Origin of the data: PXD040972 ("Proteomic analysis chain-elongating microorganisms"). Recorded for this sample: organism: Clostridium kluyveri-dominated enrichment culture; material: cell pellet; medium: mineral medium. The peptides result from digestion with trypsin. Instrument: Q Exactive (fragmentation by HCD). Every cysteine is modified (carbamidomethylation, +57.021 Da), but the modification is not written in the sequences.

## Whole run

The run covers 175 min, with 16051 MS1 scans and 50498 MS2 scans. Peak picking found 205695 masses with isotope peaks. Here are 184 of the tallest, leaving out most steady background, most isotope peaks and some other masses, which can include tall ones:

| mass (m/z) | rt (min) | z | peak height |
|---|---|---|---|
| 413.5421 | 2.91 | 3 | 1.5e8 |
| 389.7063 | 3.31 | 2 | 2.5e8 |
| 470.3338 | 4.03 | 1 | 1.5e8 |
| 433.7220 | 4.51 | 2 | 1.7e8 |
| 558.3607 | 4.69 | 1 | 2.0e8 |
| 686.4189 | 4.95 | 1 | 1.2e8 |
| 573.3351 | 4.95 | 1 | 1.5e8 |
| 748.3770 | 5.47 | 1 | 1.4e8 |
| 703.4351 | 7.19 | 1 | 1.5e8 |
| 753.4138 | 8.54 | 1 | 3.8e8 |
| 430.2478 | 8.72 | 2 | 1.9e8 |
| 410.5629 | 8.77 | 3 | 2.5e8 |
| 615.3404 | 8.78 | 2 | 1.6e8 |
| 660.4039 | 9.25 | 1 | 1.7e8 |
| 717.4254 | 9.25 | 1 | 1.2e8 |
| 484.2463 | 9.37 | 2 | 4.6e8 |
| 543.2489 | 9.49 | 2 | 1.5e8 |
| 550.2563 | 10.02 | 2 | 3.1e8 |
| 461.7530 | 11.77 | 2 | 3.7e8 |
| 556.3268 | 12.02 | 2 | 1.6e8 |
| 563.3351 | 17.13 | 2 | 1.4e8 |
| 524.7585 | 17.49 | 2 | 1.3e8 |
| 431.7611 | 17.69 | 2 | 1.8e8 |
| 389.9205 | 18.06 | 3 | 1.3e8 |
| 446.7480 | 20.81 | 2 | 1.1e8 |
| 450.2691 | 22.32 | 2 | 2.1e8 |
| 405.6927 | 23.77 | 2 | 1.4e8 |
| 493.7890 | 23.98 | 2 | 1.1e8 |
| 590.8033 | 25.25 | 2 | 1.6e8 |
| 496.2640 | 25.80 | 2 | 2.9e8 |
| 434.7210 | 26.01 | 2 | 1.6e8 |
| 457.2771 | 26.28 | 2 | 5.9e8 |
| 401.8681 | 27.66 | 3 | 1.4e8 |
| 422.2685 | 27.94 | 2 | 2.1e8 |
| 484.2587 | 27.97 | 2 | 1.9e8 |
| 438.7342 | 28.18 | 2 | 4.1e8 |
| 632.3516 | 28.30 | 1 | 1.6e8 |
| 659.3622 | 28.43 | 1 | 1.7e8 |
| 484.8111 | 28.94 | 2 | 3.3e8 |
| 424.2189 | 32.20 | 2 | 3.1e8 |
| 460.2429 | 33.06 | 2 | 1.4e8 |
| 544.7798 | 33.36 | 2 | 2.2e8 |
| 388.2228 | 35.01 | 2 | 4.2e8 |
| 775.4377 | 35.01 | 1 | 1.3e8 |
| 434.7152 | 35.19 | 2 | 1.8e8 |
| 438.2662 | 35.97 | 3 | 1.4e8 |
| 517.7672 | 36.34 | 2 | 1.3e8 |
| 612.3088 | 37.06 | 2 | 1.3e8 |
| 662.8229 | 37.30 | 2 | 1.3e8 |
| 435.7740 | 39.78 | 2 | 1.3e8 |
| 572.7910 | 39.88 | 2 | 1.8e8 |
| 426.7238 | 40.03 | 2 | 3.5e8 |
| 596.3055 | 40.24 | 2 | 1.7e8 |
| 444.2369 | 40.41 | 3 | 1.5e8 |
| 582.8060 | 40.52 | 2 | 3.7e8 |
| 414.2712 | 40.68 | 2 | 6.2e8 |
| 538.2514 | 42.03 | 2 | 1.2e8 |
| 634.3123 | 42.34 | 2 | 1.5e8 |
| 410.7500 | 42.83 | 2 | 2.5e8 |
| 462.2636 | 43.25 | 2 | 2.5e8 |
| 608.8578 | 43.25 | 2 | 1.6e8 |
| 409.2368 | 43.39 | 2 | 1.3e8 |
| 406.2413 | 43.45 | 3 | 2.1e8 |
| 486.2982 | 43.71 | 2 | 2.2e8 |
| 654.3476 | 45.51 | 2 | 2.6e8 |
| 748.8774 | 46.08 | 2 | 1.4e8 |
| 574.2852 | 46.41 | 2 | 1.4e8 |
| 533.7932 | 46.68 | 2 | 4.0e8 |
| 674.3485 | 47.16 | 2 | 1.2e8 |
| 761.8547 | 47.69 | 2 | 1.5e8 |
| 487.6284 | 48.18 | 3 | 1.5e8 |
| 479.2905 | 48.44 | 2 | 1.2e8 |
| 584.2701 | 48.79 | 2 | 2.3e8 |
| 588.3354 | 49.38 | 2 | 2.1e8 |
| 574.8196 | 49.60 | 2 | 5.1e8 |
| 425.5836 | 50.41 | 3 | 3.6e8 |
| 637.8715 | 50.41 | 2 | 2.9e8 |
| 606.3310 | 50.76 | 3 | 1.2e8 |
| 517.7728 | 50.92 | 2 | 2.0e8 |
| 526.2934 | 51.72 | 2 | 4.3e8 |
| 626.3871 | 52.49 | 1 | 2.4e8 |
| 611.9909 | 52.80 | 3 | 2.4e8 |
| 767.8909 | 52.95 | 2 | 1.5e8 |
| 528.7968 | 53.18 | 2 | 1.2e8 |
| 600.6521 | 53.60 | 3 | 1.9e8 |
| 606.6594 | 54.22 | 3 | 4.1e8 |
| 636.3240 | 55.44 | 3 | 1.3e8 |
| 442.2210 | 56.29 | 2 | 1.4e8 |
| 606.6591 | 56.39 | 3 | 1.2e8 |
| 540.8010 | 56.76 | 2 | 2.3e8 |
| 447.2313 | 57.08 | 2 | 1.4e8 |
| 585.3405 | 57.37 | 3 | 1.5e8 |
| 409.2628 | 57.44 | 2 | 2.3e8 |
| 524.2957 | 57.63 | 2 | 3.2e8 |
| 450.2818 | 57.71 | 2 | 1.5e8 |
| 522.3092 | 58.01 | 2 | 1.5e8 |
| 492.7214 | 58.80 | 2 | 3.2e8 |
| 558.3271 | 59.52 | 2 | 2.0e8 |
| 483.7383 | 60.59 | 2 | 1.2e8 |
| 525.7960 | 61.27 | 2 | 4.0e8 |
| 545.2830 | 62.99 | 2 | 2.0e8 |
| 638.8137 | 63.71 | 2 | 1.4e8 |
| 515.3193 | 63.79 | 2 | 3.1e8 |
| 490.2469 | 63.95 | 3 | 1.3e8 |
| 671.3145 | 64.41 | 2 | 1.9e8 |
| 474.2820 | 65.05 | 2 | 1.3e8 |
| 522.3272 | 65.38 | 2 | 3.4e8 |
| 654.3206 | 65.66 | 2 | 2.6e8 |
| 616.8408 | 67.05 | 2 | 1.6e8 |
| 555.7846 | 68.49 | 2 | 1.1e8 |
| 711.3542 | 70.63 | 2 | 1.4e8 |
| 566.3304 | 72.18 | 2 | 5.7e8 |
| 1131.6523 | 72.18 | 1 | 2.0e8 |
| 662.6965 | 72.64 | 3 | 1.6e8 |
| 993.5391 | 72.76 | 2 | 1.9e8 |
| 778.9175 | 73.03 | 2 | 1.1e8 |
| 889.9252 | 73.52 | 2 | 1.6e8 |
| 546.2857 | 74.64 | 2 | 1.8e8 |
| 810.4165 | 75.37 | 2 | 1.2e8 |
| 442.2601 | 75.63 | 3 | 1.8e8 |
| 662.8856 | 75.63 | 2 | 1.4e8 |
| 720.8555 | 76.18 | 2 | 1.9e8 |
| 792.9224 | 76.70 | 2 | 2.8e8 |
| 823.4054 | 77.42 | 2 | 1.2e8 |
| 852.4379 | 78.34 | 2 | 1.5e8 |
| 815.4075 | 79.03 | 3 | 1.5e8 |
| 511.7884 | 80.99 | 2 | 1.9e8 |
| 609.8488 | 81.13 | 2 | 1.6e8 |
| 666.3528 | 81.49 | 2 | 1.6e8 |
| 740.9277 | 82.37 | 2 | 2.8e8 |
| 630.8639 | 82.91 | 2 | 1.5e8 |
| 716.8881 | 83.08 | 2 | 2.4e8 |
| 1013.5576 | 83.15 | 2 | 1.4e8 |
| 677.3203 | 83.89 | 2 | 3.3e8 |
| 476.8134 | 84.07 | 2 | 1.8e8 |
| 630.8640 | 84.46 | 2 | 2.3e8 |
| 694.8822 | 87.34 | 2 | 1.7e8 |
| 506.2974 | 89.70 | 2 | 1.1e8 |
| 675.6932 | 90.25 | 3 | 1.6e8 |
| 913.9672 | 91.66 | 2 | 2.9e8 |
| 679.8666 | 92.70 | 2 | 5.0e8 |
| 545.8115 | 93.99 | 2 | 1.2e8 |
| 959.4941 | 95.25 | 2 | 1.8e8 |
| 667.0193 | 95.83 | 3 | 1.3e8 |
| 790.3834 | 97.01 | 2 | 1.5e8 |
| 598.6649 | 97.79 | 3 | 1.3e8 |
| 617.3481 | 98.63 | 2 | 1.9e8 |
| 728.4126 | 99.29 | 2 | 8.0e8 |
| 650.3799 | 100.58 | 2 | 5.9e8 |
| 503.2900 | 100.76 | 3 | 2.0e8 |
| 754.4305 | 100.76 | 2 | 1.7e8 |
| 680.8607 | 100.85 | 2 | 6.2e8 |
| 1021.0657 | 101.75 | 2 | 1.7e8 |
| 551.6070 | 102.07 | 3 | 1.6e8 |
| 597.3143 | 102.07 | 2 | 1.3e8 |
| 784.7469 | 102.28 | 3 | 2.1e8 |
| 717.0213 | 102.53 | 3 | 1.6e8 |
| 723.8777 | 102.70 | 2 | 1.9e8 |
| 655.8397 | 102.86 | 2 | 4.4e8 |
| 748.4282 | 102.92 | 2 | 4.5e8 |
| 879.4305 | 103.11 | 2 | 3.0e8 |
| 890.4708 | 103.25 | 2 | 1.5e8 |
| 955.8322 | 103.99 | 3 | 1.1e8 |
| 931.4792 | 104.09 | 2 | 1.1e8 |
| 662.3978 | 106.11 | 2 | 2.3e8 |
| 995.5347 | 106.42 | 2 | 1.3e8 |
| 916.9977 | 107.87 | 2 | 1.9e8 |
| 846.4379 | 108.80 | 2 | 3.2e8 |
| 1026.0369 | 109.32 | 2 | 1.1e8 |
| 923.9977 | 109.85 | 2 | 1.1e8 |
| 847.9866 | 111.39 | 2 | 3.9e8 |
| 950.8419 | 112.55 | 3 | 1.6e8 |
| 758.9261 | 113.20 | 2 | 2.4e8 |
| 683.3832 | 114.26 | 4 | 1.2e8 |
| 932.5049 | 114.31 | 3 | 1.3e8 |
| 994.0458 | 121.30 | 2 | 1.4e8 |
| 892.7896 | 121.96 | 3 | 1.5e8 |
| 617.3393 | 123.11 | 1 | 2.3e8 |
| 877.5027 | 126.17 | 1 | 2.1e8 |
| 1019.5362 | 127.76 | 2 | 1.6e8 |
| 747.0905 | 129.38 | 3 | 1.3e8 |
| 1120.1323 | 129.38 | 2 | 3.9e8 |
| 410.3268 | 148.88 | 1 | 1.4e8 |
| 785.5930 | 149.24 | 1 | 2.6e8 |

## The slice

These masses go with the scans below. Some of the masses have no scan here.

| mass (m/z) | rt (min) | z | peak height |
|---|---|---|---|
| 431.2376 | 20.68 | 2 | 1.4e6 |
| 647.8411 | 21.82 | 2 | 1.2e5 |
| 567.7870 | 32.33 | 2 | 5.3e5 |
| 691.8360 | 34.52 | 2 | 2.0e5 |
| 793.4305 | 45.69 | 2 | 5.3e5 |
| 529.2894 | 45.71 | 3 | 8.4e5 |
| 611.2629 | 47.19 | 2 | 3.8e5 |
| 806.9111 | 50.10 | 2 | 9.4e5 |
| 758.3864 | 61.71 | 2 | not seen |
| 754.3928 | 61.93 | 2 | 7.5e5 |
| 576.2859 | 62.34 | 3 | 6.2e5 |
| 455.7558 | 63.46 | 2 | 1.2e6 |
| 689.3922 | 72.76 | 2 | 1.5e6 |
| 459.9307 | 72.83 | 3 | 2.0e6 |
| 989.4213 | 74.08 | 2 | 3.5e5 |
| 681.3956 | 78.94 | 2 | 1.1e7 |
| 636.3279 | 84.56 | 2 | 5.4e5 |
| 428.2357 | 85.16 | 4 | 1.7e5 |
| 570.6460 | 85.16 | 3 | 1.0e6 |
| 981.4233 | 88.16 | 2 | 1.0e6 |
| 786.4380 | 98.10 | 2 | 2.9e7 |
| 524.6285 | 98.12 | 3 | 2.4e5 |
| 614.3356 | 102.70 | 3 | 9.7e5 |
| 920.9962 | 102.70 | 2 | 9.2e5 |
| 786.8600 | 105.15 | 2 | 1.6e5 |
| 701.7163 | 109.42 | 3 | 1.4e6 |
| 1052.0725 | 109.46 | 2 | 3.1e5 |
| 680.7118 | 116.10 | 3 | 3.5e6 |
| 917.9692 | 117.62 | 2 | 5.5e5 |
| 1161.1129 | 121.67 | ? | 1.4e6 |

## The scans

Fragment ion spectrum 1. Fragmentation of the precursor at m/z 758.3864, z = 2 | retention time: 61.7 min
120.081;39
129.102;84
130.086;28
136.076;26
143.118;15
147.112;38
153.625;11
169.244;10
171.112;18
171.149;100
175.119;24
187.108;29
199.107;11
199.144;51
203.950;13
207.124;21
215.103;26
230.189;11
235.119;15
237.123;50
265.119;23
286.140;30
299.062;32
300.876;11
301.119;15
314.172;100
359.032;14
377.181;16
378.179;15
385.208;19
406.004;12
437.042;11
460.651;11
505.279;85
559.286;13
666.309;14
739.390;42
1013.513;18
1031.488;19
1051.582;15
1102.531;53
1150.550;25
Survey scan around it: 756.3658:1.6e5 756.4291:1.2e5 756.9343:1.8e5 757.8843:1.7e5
Hits:
1. VVDVAEYPHPGFGK isolated at M+1 0.99
Assigned peaks:
314.172	b3
171.149	a2
505.279	y5
129.102	y1-18
1102.531	y10
199.144	b2
739.390	y7
120.081	Imm-F
147.112	y1
286.140	int DVA
187.108	y2-17
130.086	y1-17
136.076	Imm-Y
215.103	int VD
207.124	int PH-28
385.208	int VDVA
1031.488	y9
171.112	int VA
143.118	int VA-28
235.119	int PH

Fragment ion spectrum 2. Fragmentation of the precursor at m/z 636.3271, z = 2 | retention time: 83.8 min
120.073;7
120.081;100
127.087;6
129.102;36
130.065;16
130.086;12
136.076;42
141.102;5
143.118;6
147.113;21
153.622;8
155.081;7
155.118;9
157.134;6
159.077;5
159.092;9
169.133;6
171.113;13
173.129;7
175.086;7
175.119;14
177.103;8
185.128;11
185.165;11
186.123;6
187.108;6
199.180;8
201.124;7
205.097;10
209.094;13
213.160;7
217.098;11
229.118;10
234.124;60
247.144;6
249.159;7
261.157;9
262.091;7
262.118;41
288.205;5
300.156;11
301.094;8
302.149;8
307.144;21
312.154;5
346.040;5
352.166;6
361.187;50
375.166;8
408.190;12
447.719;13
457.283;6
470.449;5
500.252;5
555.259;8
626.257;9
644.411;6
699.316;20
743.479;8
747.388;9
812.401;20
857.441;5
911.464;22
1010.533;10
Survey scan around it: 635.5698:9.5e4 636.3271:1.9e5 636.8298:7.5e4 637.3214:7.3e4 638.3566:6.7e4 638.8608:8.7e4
Hits:
1. NFVVIGSFTCK 0.99
Assigned peaks:
120.081	Imm-F
234.124	a2
361.187	b3
262.118	b2
129.102	y1-18
911.464	y8
307.144	y2
147.113	y1
699.316	y6
812.401	y7
171.113	int IG
447.719	y8-17(2+)
130.086	y1-17
408.190	y3
185.165	int VI-28
1010.533	y9
555.259	y4
213.160	int VI
247.144	int FV
143.118	int IG-28

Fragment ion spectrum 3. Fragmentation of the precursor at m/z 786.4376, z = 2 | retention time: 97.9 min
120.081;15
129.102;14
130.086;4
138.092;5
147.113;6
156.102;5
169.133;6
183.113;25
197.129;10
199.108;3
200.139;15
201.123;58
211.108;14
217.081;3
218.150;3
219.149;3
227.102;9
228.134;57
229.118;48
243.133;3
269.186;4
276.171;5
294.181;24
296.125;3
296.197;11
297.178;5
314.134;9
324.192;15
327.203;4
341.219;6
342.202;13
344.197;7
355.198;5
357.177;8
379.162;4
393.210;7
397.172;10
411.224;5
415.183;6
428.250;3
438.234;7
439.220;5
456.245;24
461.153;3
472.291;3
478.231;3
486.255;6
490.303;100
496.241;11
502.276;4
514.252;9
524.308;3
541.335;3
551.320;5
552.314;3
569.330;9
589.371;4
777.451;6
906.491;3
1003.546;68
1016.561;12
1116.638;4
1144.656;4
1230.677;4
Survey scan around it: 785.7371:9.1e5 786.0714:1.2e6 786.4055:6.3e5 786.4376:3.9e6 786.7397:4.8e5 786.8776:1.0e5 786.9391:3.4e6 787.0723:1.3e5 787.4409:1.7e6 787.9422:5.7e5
Hits:
1. EVINIPESTVPVFK 0.99
Assigned peaks:
490.303	y4
1003.546	y9
201.123	a2
228.134	int IN
229.118	b2
456.245	b4
294.181	y2
324.192	b3-18
120.081	Imm-F
200.139	int IN-28
211.108	b2-18
129.102	y1-18
342.202	b3
296.197	int VPV
197.129	int VP
227.102	int PE
314.134	int PES
569.330	b5
514.252	int PESTV
344.197	int PVF
438.234	b4-18
777.451	y7
415.183	int PEST
169.133	int VP-28
341.219	int INI
147.113	y1
439.220	b4-17
551.320	b5-18
276.171	y2-18
1230.677	y11
327.203	int VIN
589.371	y5
1116.638	y10
502.276	y9(2+)
130.086	y1-17
428.250	a4
541.335	a5
199.108	int PE-28
906.491	y8
296.125	int PES-18
472.291	y4-18
217.081	int ES

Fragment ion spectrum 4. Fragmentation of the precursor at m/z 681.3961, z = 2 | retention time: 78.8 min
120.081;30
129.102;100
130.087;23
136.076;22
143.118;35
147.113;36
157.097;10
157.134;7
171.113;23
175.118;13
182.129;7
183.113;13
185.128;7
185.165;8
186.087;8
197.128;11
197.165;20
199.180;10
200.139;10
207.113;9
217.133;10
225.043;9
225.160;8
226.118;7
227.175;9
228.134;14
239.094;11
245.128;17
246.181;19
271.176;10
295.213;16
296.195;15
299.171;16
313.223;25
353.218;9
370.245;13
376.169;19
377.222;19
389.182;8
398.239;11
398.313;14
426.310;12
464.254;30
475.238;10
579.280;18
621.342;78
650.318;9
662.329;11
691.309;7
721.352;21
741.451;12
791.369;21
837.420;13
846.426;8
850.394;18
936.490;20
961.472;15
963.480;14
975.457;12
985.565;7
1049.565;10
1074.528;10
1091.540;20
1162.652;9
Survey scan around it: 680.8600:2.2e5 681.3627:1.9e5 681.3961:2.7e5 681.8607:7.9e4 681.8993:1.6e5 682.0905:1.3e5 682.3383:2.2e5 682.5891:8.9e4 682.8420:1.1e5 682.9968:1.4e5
Hits:
1. KALIVTDPFMVK 0.99
Assigned peaks:
129.102	y1-18
621.342	y5
147.113	y1
120.081	Imm-F
313.223	b3
130.087	y1-17
936.490	y8
376.169	int PFM
377.222	y3
246.181	y2
295.213	b3-18
296.195	b3-17
398.313	a4
183.113	b2-17
837.420	y7
426.310	b4
741.451	b7
475.238	int PFMV
1049.565	y9
200.139	b2
1162.652	y10
985.565	b9
182.129	b2-18
Probably mixed in: GLVGAIEAADSMVK, charge 2, m/z 680.86; its peaks: b2 171.113, b5 398.239, y4 464.254, y5 579.280, y6 650.318, y7 721.352, y8 850.394, y9 963.480, y11 1091.540

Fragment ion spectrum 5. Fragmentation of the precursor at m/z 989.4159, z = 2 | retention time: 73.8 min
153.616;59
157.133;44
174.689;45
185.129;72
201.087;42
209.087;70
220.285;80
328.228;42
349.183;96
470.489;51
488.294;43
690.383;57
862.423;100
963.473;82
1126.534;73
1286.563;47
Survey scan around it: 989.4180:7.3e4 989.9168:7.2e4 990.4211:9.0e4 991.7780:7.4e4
Hits:
1. IAEACM(+15.99)CYTGDILDSSR 0.90
Assigned peaks:
862.423	y8
349.183	y3
963.473	y9
1126.534	y10
185.129	b2
690.383	y6
1286.563	y11
157.133	a2
201.087	int AE

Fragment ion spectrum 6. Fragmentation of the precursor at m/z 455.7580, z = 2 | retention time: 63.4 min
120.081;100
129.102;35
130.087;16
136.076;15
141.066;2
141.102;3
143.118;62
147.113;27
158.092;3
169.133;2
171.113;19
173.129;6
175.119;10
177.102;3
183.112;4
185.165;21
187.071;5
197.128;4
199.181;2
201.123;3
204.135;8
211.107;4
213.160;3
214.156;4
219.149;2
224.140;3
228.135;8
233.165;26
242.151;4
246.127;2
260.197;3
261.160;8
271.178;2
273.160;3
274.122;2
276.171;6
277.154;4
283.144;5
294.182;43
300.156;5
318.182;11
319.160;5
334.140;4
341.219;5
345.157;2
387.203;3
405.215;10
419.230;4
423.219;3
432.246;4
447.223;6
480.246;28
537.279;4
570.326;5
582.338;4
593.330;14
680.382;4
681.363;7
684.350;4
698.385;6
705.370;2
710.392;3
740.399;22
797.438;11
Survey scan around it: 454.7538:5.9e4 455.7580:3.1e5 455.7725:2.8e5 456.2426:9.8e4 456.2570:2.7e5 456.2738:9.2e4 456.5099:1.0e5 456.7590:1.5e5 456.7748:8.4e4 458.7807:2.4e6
Hits:
1. AVFIGEFK 0.90
Assigned peaks:
120.081	Imm-F
143.118	a2
294.182	y2
129.102	y1-18
480.246	y4
147.113	y1
233.165	int FI-28
740.399	y6
171.113	b2
130.087	y1-17
593.330	y5
318.182	b3
405.215	y3-18
261.160	int FI
276.171	y2-18
447.223	int FIGE
300.156	int IGE
187.071	int GE
334.140	int GEF
277.154	y2-17
423.219	y3

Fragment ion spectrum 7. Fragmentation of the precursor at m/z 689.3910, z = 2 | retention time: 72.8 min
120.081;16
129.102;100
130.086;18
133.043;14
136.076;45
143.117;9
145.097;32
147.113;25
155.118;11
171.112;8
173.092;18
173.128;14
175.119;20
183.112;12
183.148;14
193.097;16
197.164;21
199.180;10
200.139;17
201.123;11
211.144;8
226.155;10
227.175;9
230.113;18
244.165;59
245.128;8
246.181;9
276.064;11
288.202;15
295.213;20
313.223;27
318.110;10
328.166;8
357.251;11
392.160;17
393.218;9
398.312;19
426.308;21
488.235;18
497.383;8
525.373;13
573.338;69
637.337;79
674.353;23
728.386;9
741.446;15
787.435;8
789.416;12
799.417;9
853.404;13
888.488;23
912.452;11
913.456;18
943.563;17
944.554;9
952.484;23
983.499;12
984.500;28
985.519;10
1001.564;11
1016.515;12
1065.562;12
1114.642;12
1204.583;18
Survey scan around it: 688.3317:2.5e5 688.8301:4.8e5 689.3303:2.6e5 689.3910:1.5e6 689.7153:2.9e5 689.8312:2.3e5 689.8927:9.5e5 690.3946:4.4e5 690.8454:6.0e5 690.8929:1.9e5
Against scan 4, this peptide measures about 15.99 Da heavier. The peaks in common include scan 4's b2, b3, b4, b7, y1 and y2. Shifted by that mass: scan 4's y3 to 393.218, y5 to 637.337, y7 to 853.404, y8 to 952.484, y9 to 1065.562.
Hits:
1. KALIVTDPFM(+15.99)VK 0.99
Assigned peaks:
129.102	y1-18
637.337	y5
573.338	y5-64
313.223	b3
147.113	y1
952.484	y8
888.488	y8-64
426.308	b4
295.213	b3-18
398.312	a4
130.086	y1-17
392.160	int PFM(+15.99)
200.139	b2
120.081	Imm-F
741.446	b7
525.373	b5
853.404	y7
1065.562	y9
183.112	b2-17
789.416	y7-64
1001.564	y9-64
393.218	y3
246.181	y2
497.383	a5

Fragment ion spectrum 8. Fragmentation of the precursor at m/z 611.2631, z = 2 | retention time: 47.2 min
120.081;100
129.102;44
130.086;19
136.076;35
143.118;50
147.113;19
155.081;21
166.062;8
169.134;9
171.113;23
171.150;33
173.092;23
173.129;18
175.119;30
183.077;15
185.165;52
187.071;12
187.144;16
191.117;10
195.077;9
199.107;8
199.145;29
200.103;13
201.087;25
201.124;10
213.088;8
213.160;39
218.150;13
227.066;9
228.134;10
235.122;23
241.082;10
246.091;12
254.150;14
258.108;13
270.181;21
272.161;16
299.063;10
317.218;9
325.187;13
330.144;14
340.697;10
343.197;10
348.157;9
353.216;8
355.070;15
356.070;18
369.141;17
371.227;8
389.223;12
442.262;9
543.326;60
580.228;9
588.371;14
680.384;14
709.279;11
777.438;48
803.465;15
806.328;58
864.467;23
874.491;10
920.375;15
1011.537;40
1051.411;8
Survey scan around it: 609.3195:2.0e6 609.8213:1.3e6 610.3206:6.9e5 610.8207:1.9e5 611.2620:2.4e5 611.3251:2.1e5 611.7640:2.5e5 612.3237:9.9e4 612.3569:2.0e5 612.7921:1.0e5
Hits:
1. GIMNPENMCR 0.99
Assigned peaks:
806.328	y6
143.118	a2
175.119	y1
171.113	b2
920.375	y7
709.279	y5
580.228	y4
1051.411	y8

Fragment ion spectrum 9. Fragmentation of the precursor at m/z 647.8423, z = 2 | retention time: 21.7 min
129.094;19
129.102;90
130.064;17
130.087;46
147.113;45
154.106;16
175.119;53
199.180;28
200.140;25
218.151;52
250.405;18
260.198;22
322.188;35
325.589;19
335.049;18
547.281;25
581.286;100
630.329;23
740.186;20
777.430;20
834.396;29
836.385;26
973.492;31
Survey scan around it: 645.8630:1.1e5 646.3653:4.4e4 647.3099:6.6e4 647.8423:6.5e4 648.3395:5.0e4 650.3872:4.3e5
Hits: unassigned

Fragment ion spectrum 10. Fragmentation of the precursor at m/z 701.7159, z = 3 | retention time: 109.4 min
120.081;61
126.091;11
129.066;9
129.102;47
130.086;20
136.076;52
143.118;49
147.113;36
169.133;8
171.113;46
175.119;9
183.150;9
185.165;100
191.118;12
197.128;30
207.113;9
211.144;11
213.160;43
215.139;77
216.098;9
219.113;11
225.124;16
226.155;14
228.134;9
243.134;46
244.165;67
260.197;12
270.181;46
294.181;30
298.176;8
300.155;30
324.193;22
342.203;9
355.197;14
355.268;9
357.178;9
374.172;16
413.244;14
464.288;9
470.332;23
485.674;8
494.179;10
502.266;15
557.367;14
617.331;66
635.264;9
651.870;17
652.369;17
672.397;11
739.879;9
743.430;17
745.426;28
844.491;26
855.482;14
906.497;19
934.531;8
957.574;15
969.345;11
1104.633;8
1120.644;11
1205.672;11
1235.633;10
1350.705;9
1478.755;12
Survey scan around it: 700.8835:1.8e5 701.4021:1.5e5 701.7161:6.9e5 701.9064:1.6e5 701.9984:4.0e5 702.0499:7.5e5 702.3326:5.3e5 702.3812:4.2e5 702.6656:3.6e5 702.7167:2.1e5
Hits:
1. VLGLELGADDYIVKPFEPK 0.99
Assigned peaks:
185.165	a2
215.139	int LE-28
244.165	y2
617.331	y5
120.081	Imm-F
136.076	Imm-Y
143.118	int LG-28
129.102	y1-18
171.113	int LG
270.181	b3
243.134	int LE
213.160	b2
147.113	y1
300.155	int GLE
745.426	y6
844.491	y7
130.086	y1-17
225.124	int LE-18
374.172	int PFE
502.266	y4-18
957.574	y8
355.197	y3-18
226.155	y2-18
1478.755	y13
1120.644	y9
1350.705	y11
129.066	int GA
739.879	y13(2+)
357.178	int LGAD

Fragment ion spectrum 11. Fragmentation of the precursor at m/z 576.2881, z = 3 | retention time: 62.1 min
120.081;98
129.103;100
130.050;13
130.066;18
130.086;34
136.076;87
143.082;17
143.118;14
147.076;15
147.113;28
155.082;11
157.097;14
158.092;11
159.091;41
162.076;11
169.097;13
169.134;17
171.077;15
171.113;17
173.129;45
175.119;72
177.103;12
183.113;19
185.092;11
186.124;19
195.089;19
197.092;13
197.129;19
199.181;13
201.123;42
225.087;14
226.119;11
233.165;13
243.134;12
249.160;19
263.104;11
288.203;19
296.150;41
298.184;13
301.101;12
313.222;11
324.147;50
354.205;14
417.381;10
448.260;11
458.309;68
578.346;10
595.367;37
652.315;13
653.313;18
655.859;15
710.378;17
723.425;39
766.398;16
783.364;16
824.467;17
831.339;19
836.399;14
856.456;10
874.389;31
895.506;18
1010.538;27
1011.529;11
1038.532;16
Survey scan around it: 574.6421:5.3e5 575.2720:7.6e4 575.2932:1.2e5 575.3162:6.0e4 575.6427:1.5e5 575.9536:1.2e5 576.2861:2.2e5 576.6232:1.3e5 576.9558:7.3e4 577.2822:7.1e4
Hits:
1. HWSTGFDATQHGILR isolated at M+1 0.99
Assigned peaks:
120.081	Imm-F
175.119	y1
458.309	y4
324.147	b2
296.150	a2
159.091	Imm-W
723.425	y6
595.367	y5
1010.538	y9
288.203	y2
831.339	b7
895.506	y8
824.467	y7
298.184	y5(2+)
448.260	y8(2+)
158.092	y1-17
578.346	y5-17

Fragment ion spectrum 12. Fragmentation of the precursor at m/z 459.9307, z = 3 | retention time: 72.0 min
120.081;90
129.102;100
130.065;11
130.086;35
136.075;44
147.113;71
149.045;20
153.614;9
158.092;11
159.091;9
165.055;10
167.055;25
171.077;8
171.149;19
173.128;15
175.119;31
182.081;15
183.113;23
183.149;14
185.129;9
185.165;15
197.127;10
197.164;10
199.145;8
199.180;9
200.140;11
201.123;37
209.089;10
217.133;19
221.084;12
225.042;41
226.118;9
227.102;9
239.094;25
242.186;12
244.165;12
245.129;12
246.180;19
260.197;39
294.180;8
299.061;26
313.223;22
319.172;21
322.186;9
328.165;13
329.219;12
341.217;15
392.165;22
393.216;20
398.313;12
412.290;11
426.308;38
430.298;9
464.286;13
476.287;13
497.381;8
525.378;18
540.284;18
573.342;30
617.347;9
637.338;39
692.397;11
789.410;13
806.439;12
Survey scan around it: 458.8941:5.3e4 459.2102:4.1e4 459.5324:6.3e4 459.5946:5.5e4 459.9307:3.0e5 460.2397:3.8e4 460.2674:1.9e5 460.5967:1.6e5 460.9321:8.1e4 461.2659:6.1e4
Same neutral mass as scan 7, in a different charge state. The peaks in common include that scan's b2, b3, b4, b5, y1, y2, y3 and y5.
Hits:
1. KALIVTDPFM(+15.99)VK 0.99
Assigned peaks:
129.102	y1-18
120.081	Imm-F
147.113	y1
637.338	y5
426.308	b4
130.086	y1-17
573.342	y5-64
183.113	b2-17
313.223	b3
392.165	int PFM(+15.99)
319.172	y5(2+)
393.216	y3
246.180	y2
525.378	b5
540.284	y4
789.410	y7-64
476.287	y4-64
329.219	y3-64
398.313	a4
200.140	b2
497.381	a5

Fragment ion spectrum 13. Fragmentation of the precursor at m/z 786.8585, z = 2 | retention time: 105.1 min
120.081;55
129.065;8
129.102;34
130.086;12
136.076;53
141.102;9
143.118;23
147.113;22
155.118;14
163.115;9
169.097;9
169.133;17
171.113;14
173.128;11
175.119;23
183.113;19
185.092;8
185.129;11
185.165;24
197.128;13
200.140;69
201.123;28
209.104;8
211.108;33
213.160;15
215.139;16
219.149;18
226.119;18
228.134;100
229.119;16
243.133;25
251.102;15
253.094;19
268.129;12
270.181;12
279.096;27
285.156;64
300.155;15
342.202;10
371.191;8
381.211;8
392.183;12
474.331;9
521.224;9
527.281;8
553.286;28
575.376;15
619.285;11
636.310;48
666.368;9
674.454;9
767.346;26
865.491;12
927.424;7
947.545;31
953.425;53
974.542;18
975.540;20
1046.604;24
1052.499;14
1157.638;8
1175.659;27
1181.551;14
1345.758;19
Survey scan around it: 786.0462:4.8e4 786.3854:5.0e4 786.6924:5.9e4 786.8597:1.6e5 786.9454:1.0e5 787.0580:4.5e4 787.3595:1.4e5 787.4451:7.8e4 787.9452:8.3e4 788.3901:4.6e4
Hits:
1. YDIEVWMPSYNR 0.99
Assigned peaks:
136.076	Imm-Y
953.425	y7
636.310	y5
279.096	b2
767.346	y6
175.119	y1
251.102	a2
1052.499	y8
1181.551	y9
392.183	b3
619.285	y5-17
342.202	int IEV
521.224	b4

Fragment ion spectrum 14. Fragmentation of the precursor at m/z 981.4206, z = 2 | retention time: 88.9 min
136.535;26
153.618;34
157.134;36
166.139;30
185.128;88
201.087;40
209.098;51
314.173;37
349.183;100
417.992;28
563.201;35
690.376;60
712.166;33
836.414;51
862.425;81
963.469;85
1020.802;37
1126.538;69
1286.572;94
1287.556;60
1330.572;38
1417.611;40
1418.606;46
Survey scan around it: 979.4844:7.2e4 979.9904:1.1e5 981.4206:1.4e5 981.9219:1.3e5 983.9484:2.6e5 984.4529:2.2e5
Against scan 5, the neutral mass is about 15.99 Da lighter. Recurring here: scan 5's b2, y3, y6, y8, y9, y10 and y11.
Hits:
1. IAEACMCYTGDILDSSR 0.99
Assigned peaks:
349.183	y3
1286.572	y11
185.128	b2
963.469	y9
862.425	y8
1126.538	y10
690.376	y6
1418.606	y12 isotope
201.087	int AE
1417.611	y12
314.173	b3
157.134	a2

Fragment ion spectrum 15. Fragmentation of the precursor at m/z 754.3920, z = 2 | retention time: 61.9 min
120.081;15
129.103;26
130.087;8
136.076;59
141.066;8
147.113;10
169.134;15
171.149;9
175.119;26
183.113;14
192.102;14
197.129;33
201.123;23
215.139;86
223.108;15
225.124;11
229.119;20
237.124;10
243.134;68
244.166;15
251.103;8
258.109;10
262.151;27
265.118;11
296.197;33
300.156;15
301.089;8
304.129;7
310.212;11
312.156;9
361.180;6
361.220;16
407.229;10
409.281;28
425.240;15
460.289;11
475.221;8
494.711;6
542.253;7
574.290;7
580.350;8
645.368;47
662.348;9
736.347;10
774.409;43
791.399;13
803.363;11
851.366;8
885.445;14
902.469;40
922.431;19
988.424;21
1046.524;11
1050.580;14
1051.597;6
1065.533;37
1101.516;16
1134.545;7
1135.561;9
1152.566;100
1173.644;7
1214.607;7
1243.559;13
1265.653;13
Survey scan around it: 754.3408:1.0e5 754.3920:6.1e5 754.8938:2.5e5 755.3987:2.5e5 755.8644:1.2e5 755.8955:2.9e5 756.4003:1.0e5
Hits:
1. ELISYQEGQVVSR 0.99
Assigned peaks:
1152.566	y10
215.139	a2
243.134	b2
136.076	Imm-Y
645.368	y6
774.409	y7
902.469	y8
1065.533	y9
262.151	y2
175.119	y1
201.123	int IS
361.220	y3
223.108	int SY-28
425.240	b4-18
183.113	int IS-18
885.445	y8-17
1265.653	y11
225.124	b2-18
460.289	y4
258.109	int QE
251.103	int SY
1134.545	y10-18

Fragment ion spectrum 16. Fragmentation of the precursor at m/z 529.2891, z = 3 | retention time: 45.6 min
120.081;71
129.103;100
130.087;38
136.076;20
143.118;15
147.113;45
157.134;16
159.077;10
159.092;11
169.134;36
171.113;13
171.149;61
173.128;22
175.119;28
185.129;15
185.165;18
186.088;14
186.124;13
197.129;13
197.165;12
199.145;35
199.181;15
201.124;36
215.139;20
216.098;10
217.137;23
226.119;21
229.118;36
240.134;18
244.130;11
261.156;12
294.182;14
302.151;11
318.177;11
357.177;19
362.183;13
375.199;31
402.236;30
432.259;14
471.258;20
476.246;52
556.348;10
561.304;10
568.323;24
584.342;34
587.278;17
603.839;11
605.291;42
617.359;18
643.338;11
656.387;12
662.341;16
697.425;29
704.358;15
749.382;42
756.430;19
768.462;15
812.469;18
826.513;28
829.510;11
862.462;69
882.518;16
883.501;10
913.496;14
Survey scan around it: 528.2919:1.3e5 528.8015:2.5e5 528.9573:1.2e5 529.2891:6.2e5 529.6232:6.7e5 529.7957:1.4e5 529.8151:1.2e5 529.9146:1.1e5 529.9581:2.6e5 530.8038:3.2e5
Hits:
1. KVNEILANVETGGNK 0.99
Assigned peaks:
129.103	y1-18
476.246	y5
147.113	y1
605.291	y6
130.087	y1-17
584.342	b5
375.199	y4
697.425	b6
471.258	b4
357.177	int NEI
587.278	y6-18
704.358	y7
768.462	b7
261.156	y2
244.130	y2-17
318.177	y3
556.348	a5
216.098	int TGG

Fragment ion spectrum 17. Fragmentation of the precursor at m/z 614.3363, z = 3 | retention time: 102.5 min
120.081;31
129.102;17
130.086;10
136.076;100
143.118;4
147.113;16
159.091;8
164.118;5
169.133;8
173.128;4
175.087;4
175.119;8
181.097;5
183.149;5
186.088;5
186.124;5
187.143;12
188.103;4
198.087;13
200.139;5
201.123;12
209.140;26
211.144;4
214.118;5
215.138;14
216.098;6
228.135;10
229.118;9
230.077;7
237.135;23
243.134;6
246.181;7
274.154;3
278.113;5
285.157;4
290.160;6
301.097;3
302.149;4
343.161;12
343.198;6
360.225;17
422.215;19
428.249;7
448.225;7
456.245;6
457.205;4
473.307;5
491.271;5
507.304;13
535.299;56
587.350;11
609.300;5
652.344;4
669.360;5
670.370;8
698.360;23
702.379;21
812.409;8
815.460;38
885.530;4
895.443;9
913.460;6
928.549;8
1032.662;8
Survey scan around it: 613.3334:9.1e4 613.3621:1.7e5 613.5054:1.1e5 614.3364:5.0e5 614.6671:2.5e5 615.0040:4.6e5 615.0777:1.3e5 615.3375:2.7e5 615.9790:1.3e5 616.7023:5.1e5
Hits:
1. HVANLYNTILDNINVK 0.99
Assigned peaks:
136.076	Imm-Y
535.299	b5
815.460	y7
209.140	a2
698.360	b6
237.135	b2
702.379	y6
422.215	b4
360.225	y3
129.102	y1-18
147.113	y1
215.138	int TI
507.304	a5
198.087	int NT-18
201.123	int LD-28
187.143	int TI-28
343.161	int LDN
587.350	y5
228.135	int NL
130.086	y1-17
895.443	b8-18
229.118	int LD
670.370	a6
928.549	y8
812.409	b7
448.225	b8-18(2+)
230.077	int DN
246.181	y2
343.198	y3-17
913.460	b8
456.245	int ILDN
216.098	int NT
290.160	b3-18
186.124	int NV-28
214.118	int NV
200.139	int NL-28
186.088	int AN
278.113	int YN
473.307	y4
457.205	int DNIN
285.157	int VAN
188.103	int NT-28

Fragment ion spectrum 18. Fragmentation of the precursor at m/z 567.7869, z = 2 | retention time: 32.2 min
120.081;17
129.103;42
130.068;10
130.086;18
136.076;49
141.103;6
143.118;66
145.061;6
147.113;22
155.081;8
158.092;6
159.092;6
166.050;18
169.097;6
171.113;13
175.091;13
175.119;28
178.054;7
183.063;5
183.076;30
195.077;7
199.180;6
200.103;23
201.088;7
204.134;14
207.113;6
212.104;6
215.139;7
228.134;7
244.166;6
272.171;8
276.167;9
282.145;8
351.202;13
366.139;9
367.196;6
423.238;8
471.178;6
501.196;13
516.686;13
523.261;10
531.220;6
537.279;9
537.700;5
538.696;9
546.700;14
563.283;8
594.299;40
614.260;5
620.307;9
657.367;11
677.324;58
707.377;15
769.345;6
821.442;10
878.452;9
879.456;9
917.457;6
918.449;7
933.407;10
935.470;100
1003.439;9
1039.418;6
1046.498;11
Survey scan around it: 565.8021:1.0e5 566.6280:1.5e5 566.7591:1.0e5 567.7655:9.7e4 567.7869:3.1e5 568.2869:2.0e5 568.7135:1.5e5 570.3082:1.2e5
Hits:
1. AQGGNLGNFTR 0.99
Assigned peaks:
935.470	y9
594.299	y5
183.076	b2-17
175.119	y1
200.103	b2
120.081	Imm-F
707.377	y6
1046.498	y10-17
523.261	b6-18
537.279	y4
276.167	y2
879.456	y8 isotope
878.452	y8
423.238	y3
918.449	y9-17
158.092	y1-17
917.457	y9-18

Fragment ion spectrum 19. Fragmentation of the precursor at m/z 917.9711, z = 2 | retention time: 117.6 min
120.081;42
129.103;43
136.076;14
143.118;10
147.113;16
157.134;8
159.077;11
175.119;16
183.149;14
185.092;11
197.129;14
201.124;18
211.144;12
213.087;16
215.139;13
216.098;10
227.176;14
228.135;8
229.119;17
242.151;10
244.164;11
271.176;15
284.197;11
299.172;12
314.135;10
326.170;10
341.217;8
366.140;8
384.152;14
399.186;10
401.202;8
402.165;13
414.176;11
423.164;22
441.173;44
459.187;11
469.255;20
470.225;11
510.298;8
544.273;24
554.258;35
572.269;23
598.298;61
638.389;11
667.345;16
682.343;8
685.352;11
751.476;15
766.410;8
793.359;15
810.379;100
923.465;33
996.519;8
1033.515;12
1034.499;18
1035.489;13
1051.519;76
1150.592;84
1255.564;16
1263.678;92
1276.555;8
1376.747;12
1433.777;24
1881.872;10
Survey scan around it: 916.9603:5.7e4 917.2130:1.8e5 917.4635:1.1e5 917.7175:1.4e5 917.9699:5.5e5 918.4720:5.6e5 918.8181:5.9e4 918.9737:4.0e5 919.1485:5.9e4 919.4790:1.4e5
Hits:
1. TGDGAGILVQIPDEFFR 0.99
Assigned peaks:
810.379	y6
1263.678	y10
1150.592	y9
1051.519	y8
598.298	y4
441.173	b6-18
120.081	Imm-F
554.258	b7-18
923.465	y7
544.273	a7
1433.777	y12
572.269	b7
469.255	y3
1034.499	y8-17
213.087	int PD
175.119	y1
667.345	b8-18
793.359	y6-17
227.176	int IL
183.149	int IP-28
384.152	b5-18
402.165	b5
299.172	int GAGI
1376.747	y11
1033.515	y8-18
211.144	int IP
284.197	int GIL
685.352	b8
459.187	b6
159.077	b2
185.092	int PD-28
242.151	int QI
326.170	int IPD
228.135	int VQ
766.410	b9-18
341.217	int LVQ

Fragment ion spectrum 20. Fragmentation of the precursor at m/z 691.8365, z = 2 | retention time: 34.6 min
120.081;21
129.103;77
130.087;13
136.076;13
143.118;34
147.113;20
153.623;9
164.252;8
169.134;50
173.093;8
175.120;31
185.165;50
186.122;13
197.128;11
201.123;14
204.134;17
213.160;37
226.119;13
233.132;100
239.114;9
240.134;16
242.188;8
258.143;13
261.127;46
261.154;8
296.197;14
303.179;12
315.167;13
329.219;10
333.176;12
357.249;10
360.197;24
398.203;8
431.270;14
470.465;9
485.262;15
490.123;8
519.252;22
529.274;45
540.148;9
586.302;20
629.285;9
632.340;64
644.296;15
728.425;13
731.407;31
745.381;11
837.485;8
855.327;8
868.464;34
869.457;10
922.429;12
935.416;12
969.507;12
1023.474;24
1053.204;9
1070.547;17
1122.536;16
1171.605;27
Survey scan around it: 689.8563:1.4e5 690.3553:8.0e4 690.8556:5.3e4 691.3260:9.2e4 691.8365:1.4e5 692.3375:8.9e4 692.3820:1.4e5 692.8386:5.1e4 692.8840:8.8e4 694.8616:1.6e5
Hits:
1. M(+15.99)IVTTTNCIEGK 0.99
Assigned peaks:
233.132	a2
129.103	y1-18
261.127	b2
1023.474	y9
360.197	b3
147.113	y1
204.134	y2
1122.536	y10
296.197	b3-64
186.122	y2-18
130.087	y1-17
315.167	y3-18
333.176	y3
922.429	y8
197.128	b2-64
Probably mixed in: VLTTTHVLSGAER, charge 2, m/z 692.38; its peaks: y1 175.120, b2 213.160, y5 519.252, y6 632.340, y7 731.407, y8 868.464, y9 969.507, y11 1171.605

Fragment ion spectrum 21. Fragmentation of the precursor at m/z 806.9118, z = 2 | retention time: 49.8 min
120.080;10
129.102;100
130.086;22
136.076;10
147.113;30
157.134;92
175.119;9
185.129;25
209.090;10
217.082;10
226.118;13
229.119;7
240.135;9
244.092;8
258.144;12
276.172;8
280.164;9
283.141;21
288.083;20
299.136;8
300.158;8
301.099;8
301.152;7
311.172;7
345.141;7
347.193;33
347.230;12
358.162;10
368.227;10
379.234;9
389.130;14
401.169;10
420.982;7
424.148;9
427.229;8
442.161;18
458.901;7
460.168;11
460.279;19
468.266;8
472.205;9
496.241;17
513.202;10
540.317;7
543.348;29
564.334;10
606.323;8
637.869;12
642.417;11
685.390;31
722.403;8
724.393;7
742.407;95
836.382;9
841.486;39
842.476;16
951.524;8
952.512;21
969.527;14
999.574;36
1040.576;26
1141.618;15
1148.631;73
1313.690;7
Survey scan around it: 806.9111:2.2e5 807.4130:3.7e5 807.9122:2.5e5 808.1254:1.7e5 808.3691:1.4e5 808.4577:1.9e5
Hits:
1. AIDGDTAQVGPQIAEK 0.99
Assigned peaks:
129.102	y1-18
742.407	y7
157.134	a2
841.486	y8
347.193	y3
685.390	y6
147.113	y1
1040.576	y10
185.129	b2
130.086	y1-17
283.141	int GPQ
952.512	y9-17
288.083	int DGD
460.279	y4
1141.618	y11
969.527	y9
389.130	int DGDT
226.118	int PQ
258.144	y2-18
217.082	int DT
401.169	int IDGD
472.205	b5
951.524	y9-18
300.158	b3
1313.690	y13
229.119	int ID
301.152	int TAQ
345.141	int GDTA
724.393	y7-18

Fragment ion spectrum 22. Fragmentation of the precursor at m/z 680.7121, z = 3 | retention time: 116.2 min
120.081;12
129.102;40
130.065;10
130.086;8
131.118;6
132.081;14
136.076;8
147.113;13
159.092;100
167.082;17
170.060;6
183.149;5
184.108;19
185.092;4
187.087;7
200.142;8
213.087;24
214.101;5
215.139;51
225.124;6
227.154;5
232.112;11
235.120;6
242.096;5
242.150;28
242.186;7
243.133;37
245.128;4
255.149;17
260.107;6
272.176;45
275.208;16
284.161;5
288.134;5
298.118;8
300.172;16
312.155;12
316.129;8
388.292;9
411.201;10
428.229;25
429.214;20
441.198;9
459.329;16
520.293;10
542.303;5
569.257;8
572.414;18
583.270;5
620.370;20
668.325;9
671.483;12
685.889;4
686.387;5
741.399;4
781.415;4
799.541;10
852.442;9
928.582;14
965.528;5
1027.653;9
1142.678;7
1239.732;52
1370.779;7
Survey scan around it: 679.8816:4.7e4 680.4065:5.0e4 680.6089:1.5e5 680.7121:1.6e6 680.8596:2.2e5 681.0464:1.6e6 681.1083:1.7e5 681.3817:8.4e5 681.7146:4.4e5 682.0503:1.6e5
Hits:
1. IEWIQMPDVEQVLALKK 0.99
Assigned peaks:
159.092	Imm-W
1239.732	y11
215.139	a2
272.176	int WI-28
129.102	y1-18
243.133	b2
242.150	int IQ
428.229	int WIQ
213.087	int PD
620.370	y11(2+)
429.214	b3
572.414	y5
300.172	int WI
459.329	y4
275.208	y2
928.582	y8
147.113	y1
312.155	int PDV
671.483	y6
232.112	int QM-28
799.541	y7
411.201	b3-18
441.198	int PDVE
1027.653	y9
668.325	int PDVEQV
388.292	y3
130.086	y1-17
316.129	int EW
569.257	int PDVEQ
298.118	int EW-18
1142.678	y10
1370.779	y12
242.186	int LK
260.107	int QM
225.124	b2-18
288.134	int EW-28
542.303	b4
686.387	y12(2+) isotope
741.399	y13-17(2+)
185.092	int PD-28
685.889	y12(2+)

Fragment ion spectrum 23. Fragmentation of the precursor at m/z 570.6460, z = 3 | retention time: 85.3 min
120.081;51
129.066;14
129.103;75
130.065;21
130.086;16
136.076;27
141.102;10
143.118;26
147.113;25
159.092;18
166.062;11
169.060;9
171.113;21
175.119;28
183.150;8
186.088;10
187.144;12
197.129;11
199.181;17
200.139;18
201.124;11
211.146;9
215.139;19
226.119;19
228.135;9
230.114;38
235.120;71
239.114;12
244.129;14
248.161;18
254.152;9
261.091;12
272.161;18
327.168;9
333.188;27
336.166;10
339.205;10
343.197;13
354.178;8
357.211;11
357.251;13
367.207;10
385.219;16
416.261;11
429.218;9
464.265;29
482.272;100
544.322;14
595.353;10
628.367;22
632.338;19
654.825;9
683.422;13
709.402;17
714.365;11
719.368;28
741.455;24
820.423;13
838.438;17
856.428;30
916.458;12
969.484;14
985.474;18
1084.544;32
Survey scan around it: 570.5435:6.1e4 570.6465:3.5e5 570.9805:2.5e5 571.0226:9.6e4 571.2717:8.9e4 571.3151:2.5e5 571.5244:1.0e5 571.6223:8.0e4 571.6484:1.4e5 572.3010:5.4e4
Hits:
1. DKLITGLMENIPHTK 0.99
Assigned peaks:
482.272	y4
129.103	y1-18
464.265	y4-18
147.113	y1
741.455	b7
628.367	b6
226.119	b2-18
248.161	y2
272.161	int ITG
709.402	y6
838.438	y7
130.086	y1-17
385.219	y3
244.129	b2
969.484	y8
820.423	y7-18
357.211	b3
367.207	y3-18
339.205	b3-18
336.166	int PHT
595.353	y5
254.152	int ITG-18

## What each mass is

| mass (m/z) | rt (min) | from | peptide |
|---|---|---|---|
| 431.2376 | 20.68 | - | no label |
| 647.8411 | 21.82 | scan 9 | no label |
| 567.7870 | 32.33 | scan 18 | AQGGNLGNFTR |
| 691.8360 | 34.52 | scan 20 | M(+15.99)IVTTTNCIEGK |
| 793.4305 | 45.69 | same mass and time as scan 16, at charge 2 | KVNEILANVETGGNK |
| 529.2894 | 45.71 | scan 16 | KVNEILANVETGGNK |
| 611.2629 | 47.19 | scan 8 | GIMNPENMCR |
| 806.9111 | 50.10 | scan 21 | AIDGDTAQVGPQIAEK |
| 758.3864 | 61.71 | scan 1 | VVDVAEYPHPGFGK isolated at M+1 |
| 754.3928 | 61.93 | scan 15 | ELISYQEGQVVSR |
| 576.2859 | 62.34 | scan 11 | HWSTGFDATQHGILR isolated at M+1 |
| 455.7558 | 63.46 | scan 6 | AVFIGEFK |
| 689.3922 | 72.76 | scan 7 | KALIVTDPFM(+15.99)VK |
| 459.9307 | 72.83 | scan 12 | KALIVTDPFM(+15.99)VK |
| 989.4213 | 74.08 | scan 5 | IAEACM(+15.99)CYTGDILDSSR |
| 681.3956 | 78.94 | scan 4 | KALIVTDPFMVK |
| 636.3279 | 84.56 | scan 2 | NFVVIGSFTCK |
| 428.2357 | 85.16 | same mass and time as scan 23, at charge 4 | DKLITGLMENIPHTK |
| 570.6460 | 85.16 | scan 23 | DKLITGLMENIPHTK |
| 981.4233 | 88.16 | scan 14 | IAEACMCYTGDILDSSR |
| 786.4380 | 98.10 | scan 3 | EVINIPESTVPVFK |
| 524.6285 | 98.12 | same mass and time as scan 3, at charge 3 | EVINIPESTVPVFK |
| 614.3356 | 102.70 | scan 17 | HVANLYNTILDNINVK |
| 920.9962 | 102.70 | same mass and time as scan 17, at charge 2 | HVANLYNTILDNINVK |
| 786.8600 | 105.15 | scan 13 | YDIEVWMPSYNR |
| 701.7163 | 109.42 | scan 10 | VLGLELGADDYIVKPFEPK |
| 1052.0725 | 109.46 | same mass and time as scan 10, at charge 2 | VLGLELGADDYIVKPFEPK |
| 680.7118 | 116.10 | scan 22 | IEWIQMPDVEQVLALKK |
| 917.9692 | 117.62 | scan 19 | TGDGAGILVQIPDEFFR |
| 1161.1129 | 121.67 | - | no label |